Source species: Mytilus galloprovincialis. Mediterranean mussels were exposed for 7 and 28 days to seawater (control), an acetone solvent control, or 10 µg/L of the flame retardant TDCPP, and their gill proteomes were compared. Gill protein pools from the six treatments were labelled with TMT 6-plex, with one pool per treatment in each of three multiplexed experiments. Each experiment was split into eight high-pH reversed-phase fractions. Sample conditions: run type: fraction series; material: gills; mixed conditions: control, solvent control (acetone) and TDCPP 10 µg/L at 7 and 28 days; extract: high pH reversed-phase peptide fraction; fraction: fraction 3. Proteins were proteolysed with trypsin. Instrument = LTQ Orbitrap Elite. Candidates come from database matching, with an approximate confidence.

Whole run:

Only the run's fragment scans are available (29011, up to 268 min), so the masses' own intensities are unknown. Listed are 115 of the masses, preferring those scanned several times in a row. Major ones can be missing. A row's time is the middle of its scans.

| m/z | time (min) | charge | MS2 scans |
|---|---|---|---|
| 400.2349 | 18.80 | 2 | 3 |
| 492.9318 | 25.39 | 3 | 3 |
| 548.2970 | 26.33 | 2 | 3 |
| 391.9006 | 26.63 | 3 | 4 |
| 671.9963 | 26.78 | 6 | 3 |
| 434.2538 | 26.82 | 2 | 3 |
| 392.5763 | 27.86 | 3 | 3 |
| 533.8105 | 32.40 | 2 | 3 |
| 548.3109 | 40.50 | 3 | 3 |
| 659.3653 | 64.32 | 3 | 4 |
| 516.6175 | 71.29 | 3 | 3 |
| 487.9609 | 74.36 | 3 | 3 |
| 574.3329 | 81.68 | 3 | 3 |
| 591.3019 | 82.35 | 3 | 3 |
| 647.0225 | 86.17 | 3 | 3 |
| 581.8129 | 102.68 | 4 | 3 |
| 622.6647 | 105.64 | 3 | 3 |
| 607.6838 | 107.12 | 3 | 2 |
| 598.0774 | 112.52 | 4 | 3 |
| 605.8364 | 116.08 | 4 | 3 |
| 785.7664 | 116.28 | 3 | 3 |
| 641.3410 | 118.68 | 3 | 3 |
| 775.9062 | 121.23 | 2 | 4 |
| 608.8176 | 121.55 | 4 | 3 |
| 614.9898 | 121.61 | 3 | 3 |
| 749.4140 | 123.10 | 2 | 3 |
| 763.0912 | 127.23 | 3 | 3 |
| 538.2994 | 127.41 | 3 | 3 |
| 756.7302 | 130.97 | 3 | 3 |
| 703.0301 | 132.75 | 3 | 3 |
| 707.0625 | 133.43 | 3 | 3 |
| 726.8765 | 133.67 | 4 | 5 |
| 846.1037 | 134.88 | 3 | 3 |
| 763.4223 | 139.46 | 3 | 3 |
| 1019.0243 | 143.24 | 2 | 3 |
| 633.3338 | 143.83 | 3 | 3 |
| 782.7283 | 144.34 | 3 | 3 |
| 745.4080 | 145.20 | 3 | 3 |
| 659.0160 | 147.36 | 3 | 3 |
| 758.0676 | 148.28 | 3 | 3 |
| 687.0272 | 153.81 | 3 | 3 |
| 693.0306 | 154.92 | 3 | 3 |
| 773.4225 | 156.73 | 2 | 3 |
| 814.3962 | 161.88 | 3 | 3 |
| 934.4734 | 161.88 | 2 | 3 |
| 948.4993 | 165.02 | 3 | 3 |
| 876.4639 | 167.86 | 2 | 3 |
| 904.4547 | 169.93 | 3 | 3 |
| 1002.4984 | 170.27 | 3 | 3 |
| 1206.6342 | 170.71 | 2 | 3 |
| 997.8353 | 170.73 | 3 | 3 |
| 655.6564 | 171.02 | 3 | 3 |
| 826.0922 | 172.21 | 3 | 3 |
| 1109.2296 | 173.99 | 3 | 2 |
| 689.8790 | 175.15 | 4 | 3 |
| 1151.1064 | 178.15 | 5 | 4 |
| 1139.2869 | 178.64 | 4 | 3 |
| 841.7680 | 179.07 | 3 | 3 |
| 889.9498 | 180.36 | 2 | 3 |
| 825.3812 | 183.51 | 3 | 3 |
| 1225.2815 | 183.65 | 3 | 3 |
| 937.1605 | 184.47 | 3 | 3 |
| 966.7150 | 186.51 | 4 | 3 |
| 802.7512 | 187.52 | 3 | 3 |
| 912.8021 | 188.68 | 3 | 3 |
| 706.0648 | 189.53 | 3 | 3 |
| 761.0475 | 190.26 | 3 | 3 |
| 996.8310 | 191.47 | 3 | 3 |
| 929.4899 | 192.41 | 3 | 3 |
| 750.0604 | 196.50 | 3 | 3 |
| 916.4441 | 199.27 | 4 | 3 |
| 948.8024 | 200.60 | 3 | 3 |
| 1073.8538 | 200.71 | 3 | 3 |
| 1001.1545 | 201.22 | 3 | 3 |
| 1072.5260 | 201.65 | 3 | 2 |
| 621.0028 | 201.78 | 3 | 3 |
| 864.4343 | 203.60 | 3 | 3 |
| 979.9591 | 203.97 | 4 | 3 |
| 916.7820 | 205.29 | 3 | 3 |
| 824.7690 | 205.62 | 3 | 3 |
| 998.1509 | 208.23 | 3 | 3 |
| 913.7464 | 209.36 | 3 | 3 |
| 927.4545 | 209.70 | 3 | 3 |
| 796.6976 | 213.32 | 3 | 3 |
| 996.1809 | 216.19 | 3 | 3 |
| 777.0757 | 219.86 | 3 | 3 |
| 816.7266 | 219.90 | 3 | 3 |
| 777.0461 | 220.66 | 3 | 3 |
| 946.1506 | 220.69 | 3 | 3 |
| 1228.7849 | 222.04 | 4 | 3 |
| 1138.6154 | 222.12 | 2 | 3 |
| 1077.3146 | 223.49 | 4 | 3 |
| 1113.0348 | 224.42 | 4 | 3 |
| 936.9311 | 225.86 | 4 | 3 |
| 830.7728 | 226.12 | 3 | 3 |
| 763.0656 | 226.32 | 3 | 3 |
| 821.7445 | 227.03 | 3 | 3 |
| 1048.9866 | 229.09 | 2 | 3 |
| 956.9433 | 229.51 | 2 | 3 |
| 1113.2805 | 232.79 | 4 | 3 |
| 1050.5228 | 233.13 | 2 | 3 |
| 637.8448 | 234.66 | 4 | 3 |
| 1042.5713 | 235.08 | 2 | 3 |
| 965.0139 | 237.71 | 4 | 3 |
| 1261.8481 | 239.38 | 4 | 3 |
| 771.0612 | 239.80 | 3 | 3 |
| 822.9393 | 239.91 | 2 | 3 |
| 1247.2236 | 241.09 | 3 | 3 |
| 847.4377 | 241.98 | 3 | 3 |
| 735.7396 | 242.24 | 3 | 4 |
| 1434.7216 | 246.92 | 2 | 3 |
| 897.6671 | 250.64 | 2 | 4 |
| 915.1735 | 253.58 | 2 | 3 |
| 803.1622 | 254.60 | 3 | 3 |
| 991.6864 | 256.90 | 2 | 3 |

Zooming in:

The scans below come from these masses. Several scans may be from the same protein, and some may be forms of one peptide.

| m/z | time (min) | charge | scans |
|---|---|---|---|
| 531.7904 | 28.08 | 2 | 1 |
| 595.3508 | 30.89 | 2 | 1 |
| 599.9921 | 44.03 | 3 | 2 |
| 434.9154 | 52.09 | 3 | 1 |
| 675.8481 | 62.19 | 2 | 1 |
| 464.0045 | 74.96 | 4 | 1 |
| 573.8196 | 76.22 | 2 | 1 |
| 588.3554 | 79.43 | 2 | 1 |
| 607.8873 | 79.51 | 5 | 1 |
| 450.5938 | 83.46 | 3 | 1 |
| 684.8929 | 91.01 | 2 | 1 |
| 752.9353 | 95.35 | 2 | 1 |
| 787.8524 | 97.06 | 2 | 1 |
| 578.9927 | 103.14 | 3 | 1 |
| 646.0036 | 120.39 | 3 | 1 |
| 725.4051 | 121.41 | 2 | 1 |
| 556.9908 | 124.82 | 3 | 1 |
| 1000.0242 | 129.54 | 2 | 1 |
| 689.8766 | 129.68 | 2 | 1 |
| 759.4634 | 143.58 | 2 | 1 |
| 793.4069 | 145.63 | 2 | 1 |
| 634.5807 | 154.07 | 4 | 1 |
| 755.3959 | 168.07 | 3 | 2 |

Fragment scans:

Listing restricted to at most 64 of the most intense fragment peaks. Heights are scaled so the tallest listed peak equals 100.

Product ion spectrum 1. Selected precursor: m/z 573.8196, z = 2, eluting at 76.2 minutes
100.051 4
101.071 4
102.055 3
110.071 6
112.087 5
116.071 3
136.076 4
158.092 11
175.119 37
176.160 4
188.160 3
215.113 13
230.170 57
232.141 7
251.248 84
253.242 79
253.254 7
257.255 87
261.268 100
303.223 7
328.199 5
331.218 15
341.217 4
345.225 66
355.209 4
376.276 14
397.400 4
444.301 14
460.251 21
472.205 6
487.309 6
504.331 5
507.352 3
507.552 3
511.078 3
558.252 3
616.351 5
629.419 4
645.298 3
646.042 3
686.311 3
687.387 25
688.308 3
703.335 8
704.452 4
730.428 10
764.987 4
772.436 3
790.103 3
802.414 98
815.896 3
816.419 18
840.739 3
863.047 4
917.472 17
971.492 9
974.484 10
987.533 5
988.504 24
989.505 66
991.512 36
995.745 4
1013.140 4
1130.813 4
Assignment: [TMT6plex]-TLQDDIGR
P(correct): 99%
Could also be: none in contention
Source protein: Uncharacterized protein (MGAL_10B077567, A0A8B6HIV7)
Fragment annotation:
101.071	Q immonium
112.087	R-NH3 immonium
158.092	y1-NH3
175.119	y1
215.113	y2-NH3
230.170	tag ion
232.141	y2
303.223	a1
328.199	y3-NH3
331.218	b1
345.225	y3
444.301	b2
460.251	y4
472.205	internal LQDD
558.252	y5-NH3
686.311	y6-NH3
687.387	b4
703.335	y6
802.414	b5
816.419	y7

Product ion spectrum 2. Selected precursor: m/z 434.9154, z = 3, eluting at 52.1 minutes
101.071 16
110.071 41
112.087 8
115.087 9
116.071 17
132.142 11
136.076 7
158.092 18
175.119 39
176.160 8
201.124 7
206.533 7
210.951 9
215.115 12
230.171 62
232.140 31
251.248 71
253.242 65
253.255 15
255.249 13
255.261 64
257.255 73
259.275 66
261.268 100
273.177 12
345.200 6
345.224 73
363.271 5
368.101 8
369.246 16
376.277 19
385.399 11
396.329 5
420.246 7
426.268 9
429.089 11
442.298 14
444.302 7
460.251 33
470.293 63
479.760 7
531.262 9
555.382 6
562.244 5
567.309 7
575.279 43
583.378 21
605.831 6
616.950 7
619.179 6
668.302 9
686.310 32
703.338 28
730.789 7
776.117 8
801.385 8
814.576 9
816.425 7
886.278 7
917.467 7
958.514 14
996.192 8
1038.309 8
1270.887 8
Relative to scan 1, the neutral mass is about 156.10 Da heavier. The peaks in common include that scan's y1, y2, y3, y4, y6 and y7. Shifted by that mass: scan 1's b5 to 958.514 (b6 here).
Assignment: [TMT6plex]-RTLQDDIGR
P(correct): 99%
Could also be: none in contention
Source protein: Uncharacterized protein (MGAL_10B077567, A0A8B6HIV7)
Fragment annotation:
101.071	Q immonium
112.087	R-NH3 immonium
158.092	y1-NH3
175.119	y1
215.115	y2-NH3
230.171	tag ion
232.140	y2
345.224	y3
460.251	y4
470.293	b2-NH3
479.760	b6²⁺
575.279	y5
583.378	b3-NH3
686.310	y6-NH3
703.338	y6
816.425	y7
917.467	y8
958.514	b6

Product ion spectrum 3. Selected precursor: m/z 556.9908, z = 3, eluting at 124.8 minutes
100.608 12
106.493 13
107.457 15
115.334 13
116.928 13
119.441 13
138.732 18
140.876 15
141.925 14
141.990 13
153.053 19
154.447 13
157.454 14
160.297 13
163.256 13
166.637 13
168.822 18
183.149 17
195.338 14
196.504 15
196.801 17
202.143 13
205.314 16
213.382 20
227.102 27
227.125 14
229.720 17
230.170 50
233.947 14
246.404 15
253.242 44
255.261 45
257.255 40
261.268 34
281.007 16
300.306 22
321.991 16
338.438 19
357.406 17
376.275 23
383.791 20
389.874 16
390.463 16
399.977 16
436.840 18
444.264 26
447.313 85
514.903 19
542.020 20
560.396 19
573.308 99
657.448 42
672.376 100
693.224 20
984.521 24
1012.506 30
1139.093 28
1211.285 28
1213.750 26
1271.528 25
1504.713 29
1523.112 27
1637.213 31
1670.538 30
Assignment: [TMT6plex]-DVEVPENPIAK[TMT6plex]
P(correct): 99%
Could also be: none in contention
Source protein: Uncharacterized protein (MGAL_10B075153, A0A8B6F817)
Fragment annotation:
230.170	tag ion
376.275	y1
444.264	b2
447.313	y2
560.396	y3
573.308	b3
657.448	y4
672.376	b4
984.521	a7
1012.506	b7

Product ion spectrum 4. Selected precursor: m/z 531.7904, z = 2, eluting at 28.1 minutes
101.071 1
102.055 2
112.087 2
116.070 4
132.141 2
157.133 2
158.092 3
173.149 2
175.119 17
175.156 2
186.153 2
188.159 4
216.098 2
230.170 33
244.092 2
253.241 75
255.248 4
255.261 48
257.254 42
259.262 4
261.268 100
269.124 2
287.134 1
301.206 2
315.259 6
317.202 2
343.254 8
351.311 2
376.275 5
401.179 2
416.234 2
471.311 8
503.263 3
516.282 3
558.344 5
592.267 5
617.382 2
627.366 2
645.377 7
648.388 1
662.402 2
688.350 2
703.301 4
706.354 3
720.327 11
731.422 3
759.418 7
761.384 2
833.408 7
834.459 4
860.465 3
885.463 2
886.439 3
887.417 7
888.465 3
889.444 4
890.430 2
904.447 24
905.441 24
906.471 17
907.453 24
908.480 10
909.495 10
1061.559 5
Assignment: [TMT6plex]-LQSSNER
P(correct): 90%
Could also be: none in contention
Source protein: a variant or close relative of Uncharacterized protein (MGAL_10B077567, A0A8B6HIV7)
Fragment annotation:
101.071	Q immonium
102.055	E immonium
112.087	R-NH3 immonium
158.092	y1-NH3
175.119	y1
230.170	tag ion
287.134	y2-NH3
315.259	a1
343.254	b1
401.179	y3-NH3
471.311	b2
558.344	b3
592.267	y5
617.382	a4
627.366	b4-H2O
645.377	b4
703.301	y6-NH3
720.327	y6
731.422	a5
759.418	b5
860.465	a6
888.465	b6

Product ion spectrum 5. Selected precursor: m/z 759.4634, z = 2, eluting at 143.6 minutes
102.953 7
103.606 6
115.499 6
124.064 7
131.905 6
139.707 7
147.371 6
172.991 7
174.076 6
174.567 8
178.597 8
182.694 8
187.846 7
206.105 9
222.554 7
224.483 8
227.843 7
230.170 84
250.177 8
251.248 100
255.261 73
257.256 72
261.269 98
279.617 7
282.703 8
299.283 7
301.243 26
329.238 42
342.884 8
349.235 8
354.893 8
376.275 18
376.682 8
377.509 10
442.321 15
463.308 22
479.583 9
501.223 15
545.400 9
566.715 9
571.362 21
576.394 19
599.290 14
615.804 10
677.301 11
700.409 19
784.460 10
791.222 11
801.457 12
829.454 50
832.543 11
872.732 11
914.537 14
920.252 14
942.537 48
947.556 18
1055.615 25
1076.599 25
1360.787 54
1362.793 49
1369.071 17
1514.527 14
Assignment: [TMT6plex]-VLEEELISK[TMT6plex]
P(correct): 99%
Could also be: none in contention
Source protein: Cullin 3 (MGAL_10B033230, A0A8B6EPH2)
Fragment annotation:
230.170	tag ion
301.243	a1
329.238	b1
376.275	y1
442.321	b2
463.308	y2
571.362	b3
576.394	y3
700.409	b4
801.457	a5
829.454	b5
914.537	a6
942.537	b6
947.556	y6
1055.615	b7
1076.599	y7

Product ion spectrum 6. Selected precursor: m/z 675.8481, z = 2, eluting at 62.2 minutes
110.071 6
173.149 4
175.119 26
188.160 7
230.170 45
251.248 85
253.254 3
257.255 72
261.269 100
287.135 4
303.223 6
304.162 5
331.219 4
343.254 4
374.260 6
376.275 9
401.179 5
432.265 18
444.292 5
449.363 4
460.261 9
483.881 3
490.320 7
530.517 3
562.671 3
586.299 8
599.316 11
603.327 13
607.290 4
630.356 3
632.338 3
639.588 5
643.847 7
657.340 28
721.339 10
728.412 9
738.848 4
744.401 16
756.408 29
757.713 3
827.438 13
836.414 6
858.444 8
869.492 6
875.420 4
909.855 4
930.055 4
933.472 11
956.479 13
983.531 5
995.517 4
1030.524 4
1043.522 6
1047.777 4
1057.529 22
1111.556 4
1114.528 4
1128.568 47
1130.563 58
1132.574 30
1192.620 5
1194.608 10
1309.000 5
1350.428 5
Assignment: [TMT6plex]-TEM[Oxidation]NVLNER
P(correct): 90%
Could also be: none in contention
Source protein: Uncharacterized protein (MGAL_10B077567, A0A8B6HIV7)
Fragment annotation:
175.119	y1
230.170	tag ion
287.135	y2-NH3
303.223	a1
304.162	y2
331.219	b1
401.179	y3-NH3
432.265	a2
460.261	b2
607.290	b3
630.356	y5
643.847	precursor-CH4SO²⁺
657.340	b4-CH4SO
721.339	b4
744.401	y6
756.408	b5-CH4SO
827.438	y7-CH4SO
869.492	b6-CH4SO
956.479	y8-CH4SO
983.531	b7-CH4SO

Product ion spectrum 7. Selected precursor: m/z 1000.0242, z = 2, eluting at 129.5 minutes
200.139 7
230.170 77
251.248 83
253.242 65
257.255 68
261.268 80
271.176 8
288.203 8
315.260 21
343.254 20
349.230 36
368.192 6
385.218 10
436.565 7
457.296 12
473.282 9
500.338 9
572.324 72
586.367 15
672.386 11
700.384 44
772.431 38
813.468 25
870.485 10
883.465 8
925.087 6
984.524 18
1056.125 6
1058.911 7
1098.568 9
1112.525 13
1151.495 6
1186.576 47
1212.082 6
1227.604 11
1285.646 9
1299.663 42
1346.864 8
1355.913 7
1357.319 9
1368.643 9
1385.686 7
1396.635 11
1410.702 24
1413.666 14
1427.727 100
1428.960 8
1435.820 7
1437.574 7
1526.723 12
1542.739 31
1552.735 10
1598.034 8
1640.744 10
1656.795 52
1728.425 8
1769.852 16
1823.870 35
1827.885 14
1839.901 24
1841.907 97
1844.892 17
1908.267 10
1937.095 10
Assignment: [TMT6plex]-LNDQLGNNEGELANLR
P(correct): 99%
Could also be: none in contention
Source protein: Uncharacterized protein (MGAL_10B077567, A0A8B6HIV7)
Fragment annotation:
230.170	tag ion
271.176	y2-NH3
288.203	y2
315.260	a1
343.254	b1
385.218	y3-NH3
457.296	b2
473.282	y4
572.324	b3
586.367	y5
672.386	a4
700.384	b4
772.431	y7
813.468	b5
870.485	b6
883.465	y8-H2O
984.524	b7
1098.568	b8
1112.525	y10-NH3
1186.576	y11
1227.604	b9
1299.663	y12
1385.686	a11
1396.635	b11-NH3
1410.702	y13-NH3
1413.666	b11
1427.727	y13
1542.739	y14
1656.795	y15

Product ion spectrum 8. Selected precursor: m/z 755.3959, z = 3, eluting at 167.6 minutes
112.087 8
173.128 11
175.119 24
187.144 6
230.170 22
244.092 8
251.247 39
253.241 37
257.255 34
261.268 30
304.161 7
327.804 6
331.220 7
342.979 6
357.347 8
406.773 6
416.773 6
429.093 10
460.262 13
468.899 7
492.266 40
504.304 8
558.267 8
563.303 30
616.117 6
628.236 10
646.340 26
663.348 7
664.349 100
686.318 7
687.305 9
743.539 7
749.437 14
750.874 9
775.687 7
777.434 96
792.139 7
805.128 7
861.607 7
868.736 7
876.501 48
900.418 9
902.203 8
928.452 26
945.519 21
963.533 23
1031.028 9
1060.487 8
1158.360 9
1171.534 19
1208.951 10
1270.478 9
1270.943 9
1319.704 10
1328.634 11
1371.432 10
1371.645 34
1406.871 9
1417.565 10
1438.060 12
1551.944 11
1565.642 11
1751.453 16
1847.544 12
Assignment: [TMT6plex]-FDATLVSLQDQLEDERR
P(correct): 99%
Could also be: none in contention
Source protein: Uncharacterized protein (MGAL_10B077567, A0A8B6HIV7)
Fragment annotation:
112.087	R-NH3 immonium
175.119	y1
230.170	tag ion
244.092	internal QD
331.220	y2
460.262	y3
492.266	b2
558.267	y4-NH3
563.303	b3
646.340	b4-H2O
664.349	b4
686.318	y5-H2O
687.305	y5-NH3
749.437	a5
777.434	b5
876.501	b6
928.452	y7-NH3
945.519	b7-H2O
963.533	b7
1171.534	y9-NH3
1319.704	b10
1371.645	y11-NH3

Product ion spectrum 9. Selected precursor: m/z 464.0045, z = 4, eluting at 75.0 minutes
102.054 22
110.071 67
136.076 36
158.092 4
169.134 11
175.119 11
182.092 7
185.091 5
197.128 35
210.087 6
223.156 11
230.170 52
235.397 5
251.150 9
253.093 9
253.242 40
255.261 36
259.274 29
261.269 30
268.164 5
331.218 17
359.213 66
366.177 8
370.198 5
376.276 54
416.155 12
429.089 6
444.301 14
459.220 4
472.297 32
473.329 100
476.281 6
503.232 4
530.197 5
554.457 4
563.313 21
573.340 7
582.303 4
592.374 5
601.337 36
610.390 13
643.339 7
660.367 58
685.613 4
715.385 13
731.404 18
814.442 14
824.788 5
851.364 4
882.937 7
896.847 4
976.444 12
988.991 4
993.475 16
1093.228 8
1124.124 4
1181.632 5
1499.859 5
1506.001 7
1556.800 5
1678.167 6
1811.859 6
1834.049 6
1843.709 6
Assignment: [TMT6plex]-EIENYDHLHPK[TMT6plex]
P(correct): 99%
Could also be: none in contention
Source protein: SCP domain-containing protein (MGAL_10B065104, A0A8B6E7Q5)
Fragment annotation:
102.054	E immonium
110.071	H immonium
136.076	Y immonium
223.156	internal HL-CO
230.170	tag ion
251.150	internal HL
253.093	internal DH
331.218	a1
359.213	b1
366.177	internal DHL
376.276	y1
416.155	internal YDH
444.301	a2
472.297	b2
473.329	y2
530.197	internal NYDH
573.340	a3
592.374	y3-H2O
601.337	b3
610.390	y3
715.385	b4
976.444	b6-NH3
993.475	b6

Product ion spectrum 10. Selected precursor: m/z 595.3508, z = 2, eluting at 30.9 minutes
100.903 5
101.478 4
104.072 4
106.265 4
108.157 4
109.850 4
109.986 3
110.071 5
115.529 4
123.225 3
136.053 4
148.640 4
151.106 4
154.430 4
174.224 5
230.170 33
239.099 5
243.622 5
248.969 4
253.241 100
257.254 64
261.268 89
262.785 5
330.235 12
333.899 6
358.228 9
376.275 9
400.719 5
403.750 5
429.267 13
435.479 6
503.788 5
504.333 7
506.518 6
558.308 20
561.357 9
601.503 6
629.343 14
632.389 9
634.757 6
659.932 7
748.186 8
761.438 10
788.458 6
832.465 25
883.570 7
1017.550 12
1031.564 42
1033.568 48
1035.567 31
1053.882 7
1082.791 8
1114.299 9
Assignment: [TMT6plex]-QAEAGQK[TMT6plex]
P(correct): 99%
Could also be: none in contention
Source protein: Dynactin 1 (MGAL_10B052977, A0A8B6EGU4)
Fragment annotation:
230.170	tag ion
330.235	a1
358.228	b1
376.275	y1
429.267	b2
504.333	y2
558.308	b3
561.357	y3
629.343	b4
632.389	y4
761.438	y5
832.465	y6

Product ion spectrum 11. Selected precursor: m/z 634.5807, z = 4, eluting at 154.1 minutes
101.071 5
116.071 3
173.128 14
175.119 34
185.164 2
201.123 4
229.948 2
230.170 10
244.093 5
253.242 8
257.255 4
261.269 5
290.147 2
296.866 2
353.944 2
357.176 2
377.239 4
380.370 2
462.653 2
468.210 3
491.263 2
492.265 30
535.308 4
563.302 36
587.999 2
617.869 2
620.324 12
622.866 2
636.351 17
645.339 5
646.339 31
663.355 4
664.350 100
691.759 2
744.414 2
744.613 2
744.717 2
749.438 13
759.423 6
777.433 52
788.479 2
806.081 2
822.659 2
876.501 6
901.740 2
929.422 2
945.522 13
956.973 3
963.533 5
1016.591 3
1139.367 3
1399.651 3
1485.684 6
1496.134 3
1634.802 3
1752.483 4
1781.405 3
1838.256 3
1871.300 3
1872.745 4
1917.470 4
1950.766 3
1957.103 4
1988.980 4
Compared with scan 8, this peptide measures about 271.13 Da heavier. Shared peaks include scan 8's b2, b3, b4, b5, b6, b7 and y1.
Assignment: [TMT6plex]-FDATLVSLQDQLEDERRDR
P(correct): 99%
Could also be: none in contention
Source protein: Uncharacterized protein (MGAL_10B077567, A0A8B6HIV7)
Fragment annotation:
101.071	Q immonium
173.128	internal SL-CO
175.119	y1
201.123	internal SL
230.170	tag ion
244.093	internal QD
290.147	y2
357.176	internal LQD
377.239	b1
492.265	b2
535.308	a3
563.302	b3
636.351	a4
646.339	b4-H2O
664.350	b4
749.438	a5
759.423	b5-H2O
777.433	b5
876.501	b6
945.522	b7-H2O
963.533	b7

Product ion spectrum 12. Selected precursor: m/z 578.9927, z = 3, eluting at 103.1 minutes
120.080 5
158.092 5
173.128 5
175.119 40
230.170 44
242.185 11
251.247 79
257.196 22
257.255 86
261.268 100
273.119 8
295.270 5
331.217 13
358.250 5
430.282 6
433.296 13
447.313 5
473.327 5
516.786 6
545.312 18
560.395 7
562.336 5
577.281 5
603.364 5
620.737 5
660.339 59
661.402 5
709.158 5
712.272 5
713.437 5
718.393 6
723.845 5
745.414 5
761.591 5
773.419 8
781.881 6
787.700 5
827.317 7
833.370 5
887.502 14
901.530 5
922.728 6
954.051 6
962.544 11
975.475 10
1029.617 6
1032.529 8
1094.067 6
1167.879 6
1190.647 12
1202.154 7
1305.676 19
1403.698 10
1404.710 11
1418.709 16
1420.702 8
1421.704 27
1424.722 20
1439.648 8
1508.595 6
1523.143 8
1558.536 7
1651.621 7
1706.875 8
Assignment: [TMT6plex]-TVDDLSN[Deamidated]K[TMT6plex]IDR
P(correct): 95%
Could also be: none in contention
Source protein: Uncharacterized protein (MGAL_10B077567, A0A8B6HIV7)
Fragment annotation:
158.092	y1-NH3
175.119	y1
230.170	tag ion
273.119	y2-NH3
331.217	b1
430.282	b2
545.312	b3
660.339	b4
773.419	b5
962.544	y6
975.475	b7
1190.647	y8
1305.676	y9

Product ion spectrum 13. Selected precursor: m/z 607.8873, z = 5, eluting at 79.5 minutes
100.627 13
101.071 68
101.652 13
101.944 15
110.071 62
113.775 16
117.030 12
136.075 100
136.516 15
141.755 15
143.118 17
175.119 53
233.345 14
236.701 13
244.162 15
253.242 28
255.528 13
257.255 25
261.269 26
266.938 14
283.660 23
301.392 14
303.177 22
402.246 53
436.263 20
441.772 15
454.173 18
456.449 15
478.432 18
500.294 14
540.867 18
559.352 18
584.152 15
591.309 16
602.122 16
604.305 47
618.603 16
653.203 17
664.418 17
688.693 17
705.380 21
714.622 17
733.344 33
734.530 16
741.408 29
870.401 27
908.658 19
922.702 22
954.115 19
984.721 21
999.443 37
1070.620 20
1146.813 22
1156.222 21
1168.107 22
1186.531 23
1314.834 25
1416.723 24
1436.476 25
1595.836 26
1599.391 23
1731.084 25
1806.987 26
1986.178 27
Assignment: [TMT6plex]-SRLDGLQAQYDDEC[Carbamidomethyl]REHESDVQR
P(correct): 90%
Could also be: none in contention
Source protein: Uncharacterized protein (MGAL_10B077567, A0A8B6HIV7)
Fragment annotation:
101.071	Q immonium
110.071	H immonium
136.075	Y immonium
175.119	y1
303.177	y2
402.246	y3
436.263	b6²⁺
500.294	b7²⁺
604.305	y5
733.344	y6
741.408	b5-NH3
870.401	y7
999.443	y8
1070.620	b8

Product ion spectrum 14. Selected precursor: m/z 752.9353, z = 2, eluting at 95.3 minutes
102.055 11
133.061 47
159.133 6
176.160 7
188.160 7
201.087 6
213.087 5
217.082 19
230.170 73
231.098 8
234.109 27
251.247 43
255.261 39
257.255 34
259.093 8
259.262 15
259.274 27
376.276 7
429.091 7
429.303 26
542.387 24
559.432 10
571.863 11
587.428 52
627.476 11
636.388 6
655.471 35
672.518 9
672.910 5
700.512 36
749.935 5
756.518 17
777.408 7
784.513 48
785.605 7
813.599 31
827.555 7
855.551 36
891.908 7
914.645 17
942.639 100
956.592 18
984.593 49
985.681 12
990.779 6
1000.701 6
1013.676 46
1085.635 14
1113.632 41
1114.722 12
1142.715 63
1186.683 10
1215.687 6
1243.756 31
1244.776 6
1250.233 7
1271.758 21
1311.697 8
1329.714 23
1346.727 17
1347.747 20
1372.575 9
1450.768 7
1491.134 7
Assignment: [TMT6plex]-K[TMT6plex]LLEAEETN
P(correct): 99%
Could also be: none in contention
Source protein: Uncharacterized protein (MGAL_10B077567, A0A8B6HIV7)
Fragment annotation:
102.055	E immonium
133.061	y1
217.082	y2-NH3
230.170	tag ion
234.109	y2
559.432	a1
571.863	b6²⁺
587.428	b1
636.388	b7²⁺
672.518	a2
700.512	b2
785.605	a3
813.599	b3
914.645	a4
942.639	b4
985.681	a5
1013.676	b5
1114.722	a6
1142.715	b6
1271.758	b7

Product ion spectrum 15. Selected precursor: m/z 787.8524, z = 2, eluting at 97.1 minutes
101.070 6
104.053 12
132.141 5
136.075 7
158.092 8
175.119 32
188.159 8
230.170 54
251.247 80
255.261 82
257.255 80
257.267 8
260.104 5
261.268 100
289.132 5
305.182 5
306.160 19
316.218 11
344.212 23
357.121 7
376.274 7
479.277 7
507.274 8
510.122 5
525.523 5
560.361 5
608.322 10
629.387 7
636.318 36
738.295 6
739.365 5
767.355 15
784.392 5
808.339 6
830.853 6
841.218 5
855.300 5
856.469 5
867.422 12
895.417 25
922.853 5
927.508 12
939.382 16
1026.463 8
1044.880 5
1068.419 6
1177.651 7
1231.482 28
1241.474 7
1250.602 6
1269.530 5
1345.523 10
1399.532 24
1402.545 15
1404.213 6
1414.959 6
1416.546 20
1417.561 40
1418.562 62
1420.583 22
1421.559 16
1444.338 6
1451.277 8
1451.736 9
Assignment: [TMT6plex]-NYEMQMNEMR
P(correct): 99%
Could also be: none in contention
Source protein: Uncharacterized protein (MGAL_10B077567, A0A8B6HIV7)
Fragment annotation:
101.070	Q immonium
104.053	M immonium
136.075	Y immonium
158.092	y1-NH3
175.119	y1
230.170	tag ion
289.132	y2-NH3
306.160	y2
316.218	a1
344.212	b1
479.277	a2
507.274	b2
608.322	a3
636.318	b3
739.365	a4
767.355	b4
808.339	y6
867.422	a5
895.417	b5
939.382	y7
1026.463	b6
1068.419	y8
1231.482	y9
1269.530	b8

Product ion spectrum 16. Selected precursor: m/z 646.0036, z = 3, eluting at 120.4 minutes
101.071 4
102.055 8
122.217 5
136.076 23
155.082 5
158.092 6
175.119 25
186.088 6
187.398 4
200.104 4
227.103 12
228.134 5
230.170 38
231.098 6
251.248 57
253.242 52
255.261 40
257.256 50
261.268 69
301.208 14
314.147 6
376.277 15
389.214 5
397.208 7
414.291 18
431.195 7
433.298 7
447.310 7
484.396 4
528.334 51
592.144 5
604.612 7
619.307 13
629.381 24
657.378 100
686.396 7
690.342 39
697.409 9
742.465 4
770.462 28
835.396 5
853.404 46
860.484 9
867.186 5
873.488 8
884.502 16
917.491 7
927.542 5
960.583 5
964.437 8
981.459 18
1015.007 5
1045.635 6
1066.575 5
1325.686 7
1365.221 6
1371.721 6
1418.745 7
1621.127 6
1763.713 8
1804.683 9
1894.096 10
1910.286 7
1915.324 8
Assignment: [TMT6plex]-AINELNAQYATEVDR
P(correct): 99%
Could also be: none in contention
Source protein: Uncharacterized protein (MGAL_10B077567, A0A8B6HIV7)
Fragment annotation:
101.071	Q immonium
102.055	E immonium
136.076	Y immonium
158.092	y1-NH3
175.119	y1
186.088	internal NA
200.104	internal AQ
228.134	internal IN
230.170	tag ion
231.098	internal TE
301.208	b1
314.147	internal NAQ
389.214	y3
414.291	b2
528.334	b3
619.307	y5
629.381	a4
657.378	b4
690.342	y6
742.465	a5
770.462	b5
835.396	y7-H2O
853.404	y7
884.502	b6
964.437	y8-NH3
981.459	y8
1066.575	b8-NH3
1418.745	b11

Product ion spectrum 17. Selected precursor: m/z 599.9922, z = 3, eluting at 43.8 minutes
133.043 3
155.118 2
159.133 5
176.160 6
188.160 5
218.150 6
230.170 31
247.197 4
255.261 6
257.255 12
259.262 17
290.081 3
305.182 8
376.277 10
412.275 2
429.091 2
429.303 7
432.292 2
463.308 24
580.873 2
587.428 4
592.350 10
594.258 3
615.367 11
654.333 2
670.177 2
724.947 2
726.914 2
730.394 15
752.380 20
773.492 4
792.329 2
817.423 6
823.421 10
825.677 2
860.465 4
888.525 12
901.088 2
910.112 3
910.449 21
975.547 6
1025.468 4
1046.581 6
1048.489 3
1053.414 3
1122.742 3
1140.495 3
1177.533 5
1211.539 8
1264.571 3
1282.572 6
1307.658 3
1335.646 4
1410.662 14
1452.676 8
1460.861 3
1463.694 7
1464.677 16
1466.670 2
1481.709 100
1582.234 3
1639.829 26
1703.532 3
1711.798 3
Assignment: [TMT6plex]-RSTAELSNDMSK[TMT6plex] picked at isotope +1
P(correct): 20%
Could also be: [TMT6plex]-FLDGM[Oxidation]QEQLNK[TMT6plex] picked at isotope +1 (confidence 10%)
Fragment annotation, taking the likeliest candidate:
230.170	tag ion
376.277	y1
463.308	y2
654.333	y10-NH3²⁺
823.421	y5
910.449	y6
1307.658	y10-NH3

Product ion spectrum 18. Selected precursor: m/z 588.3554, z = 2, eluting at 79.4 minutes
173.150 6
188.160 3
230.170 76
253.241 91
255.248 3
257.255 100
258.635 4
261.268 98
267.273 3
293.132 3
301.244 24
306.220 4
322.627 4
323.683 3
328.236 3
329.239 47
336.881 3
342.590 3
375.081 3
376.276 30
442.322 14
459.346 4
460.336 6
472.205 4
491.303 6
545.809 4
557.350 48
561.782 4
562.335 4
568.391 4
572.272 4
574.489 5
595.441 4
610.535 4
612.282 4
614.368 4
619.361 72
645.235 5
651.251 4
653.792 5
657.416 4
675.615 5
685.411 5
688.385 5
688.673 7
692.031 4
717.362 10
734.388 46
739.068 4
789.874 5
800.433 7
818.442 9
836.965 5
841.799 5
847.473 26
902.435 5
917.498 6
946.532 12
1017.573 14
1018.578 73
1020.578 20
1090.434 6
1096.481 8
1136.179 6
Assignment: [TMT6plex]-VIN[Deamidated]GADK[TMT6plex]
P(correct): 99%
Could also be: none in contention
Source protein: Uncharacterized protein (MGAL_10B077567, A0A8B6HIV7)
Fragment annotation:
230.170	tag ion
301.244	a1
329.239	b1
376.276	y1
442.322	b2
491.303	y2
557.350	b3
562.335	y3
614.368	b4
619.361	y4
657.416	a5
685.411	b5
717.362	y5-NH3
734.388	y5
800.433	b6
847.473	y6

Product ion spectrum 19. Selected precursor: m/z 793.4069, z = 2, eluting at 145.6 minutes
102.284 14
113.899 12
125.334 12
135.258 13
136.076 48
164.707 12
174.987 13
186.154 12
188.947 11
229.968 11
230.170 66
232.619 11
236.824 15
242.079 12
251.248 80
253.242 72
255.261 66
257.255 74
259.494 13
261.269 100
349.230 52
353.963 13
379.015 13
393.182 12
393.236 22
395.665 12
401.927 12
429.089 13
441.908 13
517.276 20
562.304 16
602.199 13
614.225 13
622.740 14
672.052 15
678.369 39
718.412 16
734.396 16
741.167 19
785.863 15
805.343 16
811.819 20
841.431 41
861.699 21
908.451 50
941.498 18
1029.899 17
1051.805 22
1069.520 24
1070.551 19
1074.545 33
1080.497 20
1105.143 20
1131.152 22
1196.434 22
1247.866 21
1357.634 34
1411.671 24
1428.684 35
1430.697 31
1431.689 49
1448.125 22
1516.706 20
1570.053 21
Assignment: [TMT6plex]-YLGDYVENLDR
P(correct): 99%
Could also be: none in contention
Source protein: Vacuolar protein sorting-associated protein 13A/C (MGAL_10B070249, A0A8B6GML2)
Fragment annotation:
136.076	Y immonium
230.170	tag ion
393.236	b1
517.276	y4
678.369	b4
841.431	b5
908.451	y7
1080.497	y9

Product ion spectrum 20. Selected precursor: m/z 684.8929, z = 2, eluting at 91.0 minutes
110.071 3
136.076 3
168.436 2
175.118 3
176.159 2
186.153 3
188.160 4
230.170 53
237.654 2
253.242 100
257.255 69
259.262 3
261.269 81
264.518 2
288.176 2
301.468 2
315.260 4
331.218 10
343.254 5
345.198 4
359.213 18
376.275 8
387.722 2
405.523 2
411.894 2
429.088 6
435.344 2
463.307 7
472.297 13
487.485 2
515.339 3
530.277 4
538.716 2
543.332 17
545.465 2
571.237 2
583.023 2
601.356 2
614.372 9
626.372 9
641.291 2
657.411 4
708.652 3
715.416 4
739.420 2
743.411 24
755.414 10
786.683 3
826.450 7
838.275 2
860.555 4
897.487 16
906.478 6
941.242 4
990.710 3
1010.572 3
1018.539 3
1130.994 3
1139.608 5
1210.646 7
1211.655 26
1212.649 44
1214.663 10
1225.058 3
Assignment: [TMT6plex]-ELAAEYSK[TMT6plex]
P(correct): 99%
Could also be: none in contention
Source protein: Vacuolar protein sorting-associated protein 13A/C (MGAL_10B070249, A0A8B6GML2)
Fragment annotation:
136.076	Y immonium
230.170	tag ion
331.218	a1
359.213	b1
376.275	y1
463.307	y2
472.297	b2
515.339	a3
543.332	b3
614.372	b4
626.372	y3
715.416	a5
743.411	b5
755.414	y4
826.450	y5
897.487	y6
906.478	b6
1010.572	y7

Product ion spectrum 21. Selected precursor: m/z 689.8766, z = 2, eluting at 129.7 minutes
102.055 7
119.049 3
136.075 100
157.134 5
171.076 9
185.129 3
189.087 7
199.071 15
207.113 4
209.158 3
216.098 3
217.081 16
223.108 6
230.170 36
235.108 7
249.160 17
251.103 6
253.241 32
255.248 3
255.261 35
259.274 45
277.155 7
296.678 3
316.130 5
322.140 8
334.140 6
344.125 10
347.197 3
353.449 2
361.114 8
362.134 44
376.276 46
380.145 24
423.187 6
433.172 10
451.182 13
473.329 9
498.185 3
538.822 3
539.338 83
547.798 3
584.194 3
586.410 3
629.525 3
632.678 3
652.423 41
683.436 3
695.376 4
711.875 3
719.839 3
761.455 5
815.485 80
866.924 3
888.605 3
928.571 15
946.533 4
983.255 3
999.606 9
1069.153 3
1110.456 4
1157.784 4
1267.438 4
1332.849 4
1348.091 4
Assignment: ESYAIYIYK[TMT6plex]
P(correct): 99%
Could also be: none in contention
Source protein: Histone H2B (H2B, Q6WV89)
Fragment annotation:
102.055	a1
136.075	Y immonium
157.134	internal AI-CO
185.129	internal AI
189.087	a2
199.071	b2-H2O
207.113	internal YA-CO
217.081	b2
223.108	internal SY-CO
230.170	tag ion
235.108	internal YA
249.160	internal IY-CO
251.103	internal SY
277.155	internal IY
322.140	internal SYA
362.134	b3-H2O
376.276	y1
380.145	b3
423.187	a4
433.172	b4-H2O
451.182	b4
539.338	y2
652.423	y3
815.485	y4
928.571	y5
999.606	y6

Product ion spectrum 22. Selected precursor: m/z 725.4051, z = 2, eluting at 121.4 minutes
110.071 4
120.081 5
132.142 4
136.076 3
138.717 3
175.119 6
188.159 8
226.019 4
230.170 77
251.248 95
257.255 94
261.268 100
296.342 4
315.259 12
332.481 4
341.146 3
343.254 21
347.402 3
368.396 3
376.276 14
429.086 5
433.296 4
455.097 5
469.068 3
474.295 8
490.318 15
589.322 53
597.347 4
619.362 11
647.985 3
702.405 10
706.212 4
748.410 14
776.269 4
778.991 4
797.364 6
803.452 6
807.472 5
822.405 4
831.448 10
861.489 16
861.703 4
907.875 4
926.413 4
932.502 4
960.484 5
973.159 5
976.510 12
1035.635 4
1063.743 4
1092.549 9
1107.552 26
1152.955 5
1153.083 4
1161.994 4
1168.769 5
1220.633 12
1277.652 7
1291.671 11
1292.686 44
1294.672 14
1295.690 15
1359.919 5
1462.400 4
Assignment: [TMT6plex]-IMDIEEGGK[TMT6plex]
P(correct): 99%
Could also be: none in contention
Source protein: Vacuolar protein sorting-associated protein 13A/C (MGAL_10B070249, A0A8B6GML2)
Fragment annotation:
230.170	tag ion
315.259	a1
343.254	b1
376.276	y1
433.296	y2
474.295	b2
490.318	y3
589.322	b3
619.362	y4
702.405	b4
748.410	y5
803.452	a5
831.448	b5
861.489	y6
932.502	a6
960.484	b6
976.510	y7
1107.552	y8

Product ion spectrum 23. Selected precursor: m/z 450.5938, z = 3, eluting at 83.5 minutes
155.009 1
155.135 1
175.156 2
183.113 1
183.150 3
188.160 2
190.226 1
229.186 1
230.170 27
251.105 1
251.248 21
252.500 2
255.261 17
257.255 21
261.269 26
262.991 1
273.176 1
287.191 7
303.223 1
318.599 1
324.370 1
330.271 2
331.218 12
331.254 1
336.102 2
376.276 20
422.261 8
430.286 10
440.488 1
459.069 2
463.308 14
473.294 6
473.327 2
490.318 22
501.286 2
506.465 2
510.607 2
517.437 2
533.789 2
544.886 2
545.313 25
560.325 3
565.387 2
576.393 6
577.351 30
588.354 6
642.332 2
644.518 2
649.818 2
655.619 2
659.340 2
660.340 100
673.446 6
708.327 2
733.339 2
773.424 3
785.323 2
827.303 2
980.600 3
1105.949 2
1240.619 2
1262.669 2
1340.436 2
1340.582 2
Against scan 12, this peptide measures about 385.20 Da lighter. Recurring here: that scan's b1, b2, b3, b4 and b5. Shifted by that mass: that scan's y6 to 577.351 (y3 here).
Assignment: [TMT6plex]-TVDDLSNK[TMT6plex]
P(correct): 99%
Could also be: none in contention
Source protein: Uncharacterized protein (MGAL_10B077567, A0A8B6HIV7)
Fragment annotation:
230.170	tag ion
303.223	a1
331.218	b1
376.276	y1
430.286	b2
473.294	y2-NH3
490.318	y2
545.313	b3
560.325	y3-NH3
577.351	y3
642.332	b4-H2O
660.340	b4
773.424	b5

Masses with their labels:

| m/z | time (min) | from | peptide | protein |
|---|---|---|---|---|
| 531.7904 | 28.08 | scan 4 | [TMT6plex]-LQSSNER | a variant or close relative of Uncharacterized protein (A0A8B6HIV7) |
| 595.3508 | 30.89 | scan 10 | [TMT6plex]-QAEAGQK[TMT6plex] | Dynactin 1 (A0A8B6EGU4) |
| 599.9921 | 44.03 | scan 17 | [TMT6plex]-RSTAELSNDMSK[TMT6plex] picked at isotope +1 (only a guess) | - |
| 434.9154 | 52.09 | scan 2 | [TMT6plex]-RTLQDDIGR | Uncharacterized protein (A0A8B6HIV7) |
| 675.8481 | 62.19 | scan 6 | [TMT6plex]-TEM[Oxidation]NVLNER | Uncharacterized protein (A0A8B6HIV7) |
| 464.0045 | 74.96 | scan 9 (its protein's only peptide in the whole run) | [TMT6plex]-EIENYDHLHPK[TMT6plex] | SCP domain-containing protein (A0A8B6E7Q5) (rests on one peptide) |
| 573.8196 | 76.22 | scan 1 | [TMT6plex]-TLQDDIGR | Uncharacterized protein (A0A8B6HIV7) |
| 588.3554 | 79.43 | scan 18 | [TMT6plex]-VIN[Deamidated]GADK[TMT6plex] | Uncharacterized protein (A0A8B6HIV7) |
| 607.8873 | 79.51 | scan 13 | [TMT6plex]-SRLDGLQAQYDDEC[Carbamidomethyl]REHESDVQR | Uncharacterized protein (A0A8B6HIV7) |
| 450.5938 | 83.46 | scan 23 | [TMT6plex]-TVDDLSNK[TMT6plex] | Uncharacterized protein (A0A8B6HIV7) |
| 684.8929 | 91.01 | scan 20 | [TMT6plex]-ELAAEYSK[TMT6plex] | Vacuolar protein sorting-associated protein 13A/C (A0A8B6GML2) |
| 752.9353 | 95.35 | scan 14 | [TMT6plex]-K[TMT6plex]LLEAEETN | Uncharacterized protein (A0A8B6HIV7) |
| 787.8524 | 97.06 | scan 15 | [TMT6plex]-NYEMQMNEMR | Uncharacterized protein (A0A8B6HIV7) |
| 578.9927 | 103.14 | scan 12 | [TMT6plex]-TVDDLSN[Deamidated]K[TMT6plex]IDR | Uncharacterized protein (A0A8B6HIV7) |
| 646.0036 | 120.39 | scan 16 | [TMT6plex]-AINELNAQYATEVDR | Uncharacterized protein (A0A8B6HIV7) |
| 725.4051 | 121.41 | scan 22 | [TMT6plex]-IMDIEEGGK[TMT6plex] | Vacuolar protein sorting-associated protein 13A/C (A0A8B6GML2) |
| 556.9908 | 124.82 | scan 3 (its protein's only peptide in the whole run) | [TMT6plex]-DVEVPENPIAK[TMT6plex] | Uncharacterized protein (A0A8B6F817) (rests on one peptide) |
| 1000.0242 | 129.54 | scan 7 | [TMT6plex]-LNDQLGNNEGELANLR | Uncharacterized protein (A0A8B6HIV7) |
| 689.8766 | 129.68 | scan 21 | ESYAIYIYK[TMT6plex] | H2B |
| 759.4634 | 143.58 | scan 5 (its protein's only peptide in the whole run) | [TMT6plex]-VLEEELISK[TMT6plex] | Cullin 3 (A0A8B6EPH2) (rests on one peptide) |
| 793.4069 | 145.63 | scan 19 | [TMT6plex]-YLGDYVENLDR | Vacuolar protein sorting-associated protein 13A/C (A0A8B6GML2) |
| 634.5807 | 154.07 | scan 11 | [TMT6plex]-FDATLVSLQDQLEDERRDR | Uncharacterized protein (A0A8B6HIV7) |
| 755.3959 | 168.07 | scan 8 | [TMT6plex]-FDATLVSLQDQLEDERR | Uncharacterized protein (A0A8B6HIV7) |

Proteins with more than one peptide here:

- Scans 1, 2, 4, 6, 7, 8, 11, 12, 13, 14, 15, 16, 18 and 23: 14 peptides of Uncharacterized protein (MGAL_10B077567, A0A8B6HIV7) or of its close relatives.
- Scans 19, 20 and 22: 3 peptides of Vacuolar protein sorting-associated protein 13A/C (MGAL_10B070249, A0A8B6GML2). These scans cover residues 14-24, 1117-1125 and 1192-1199 of its 2456 residues.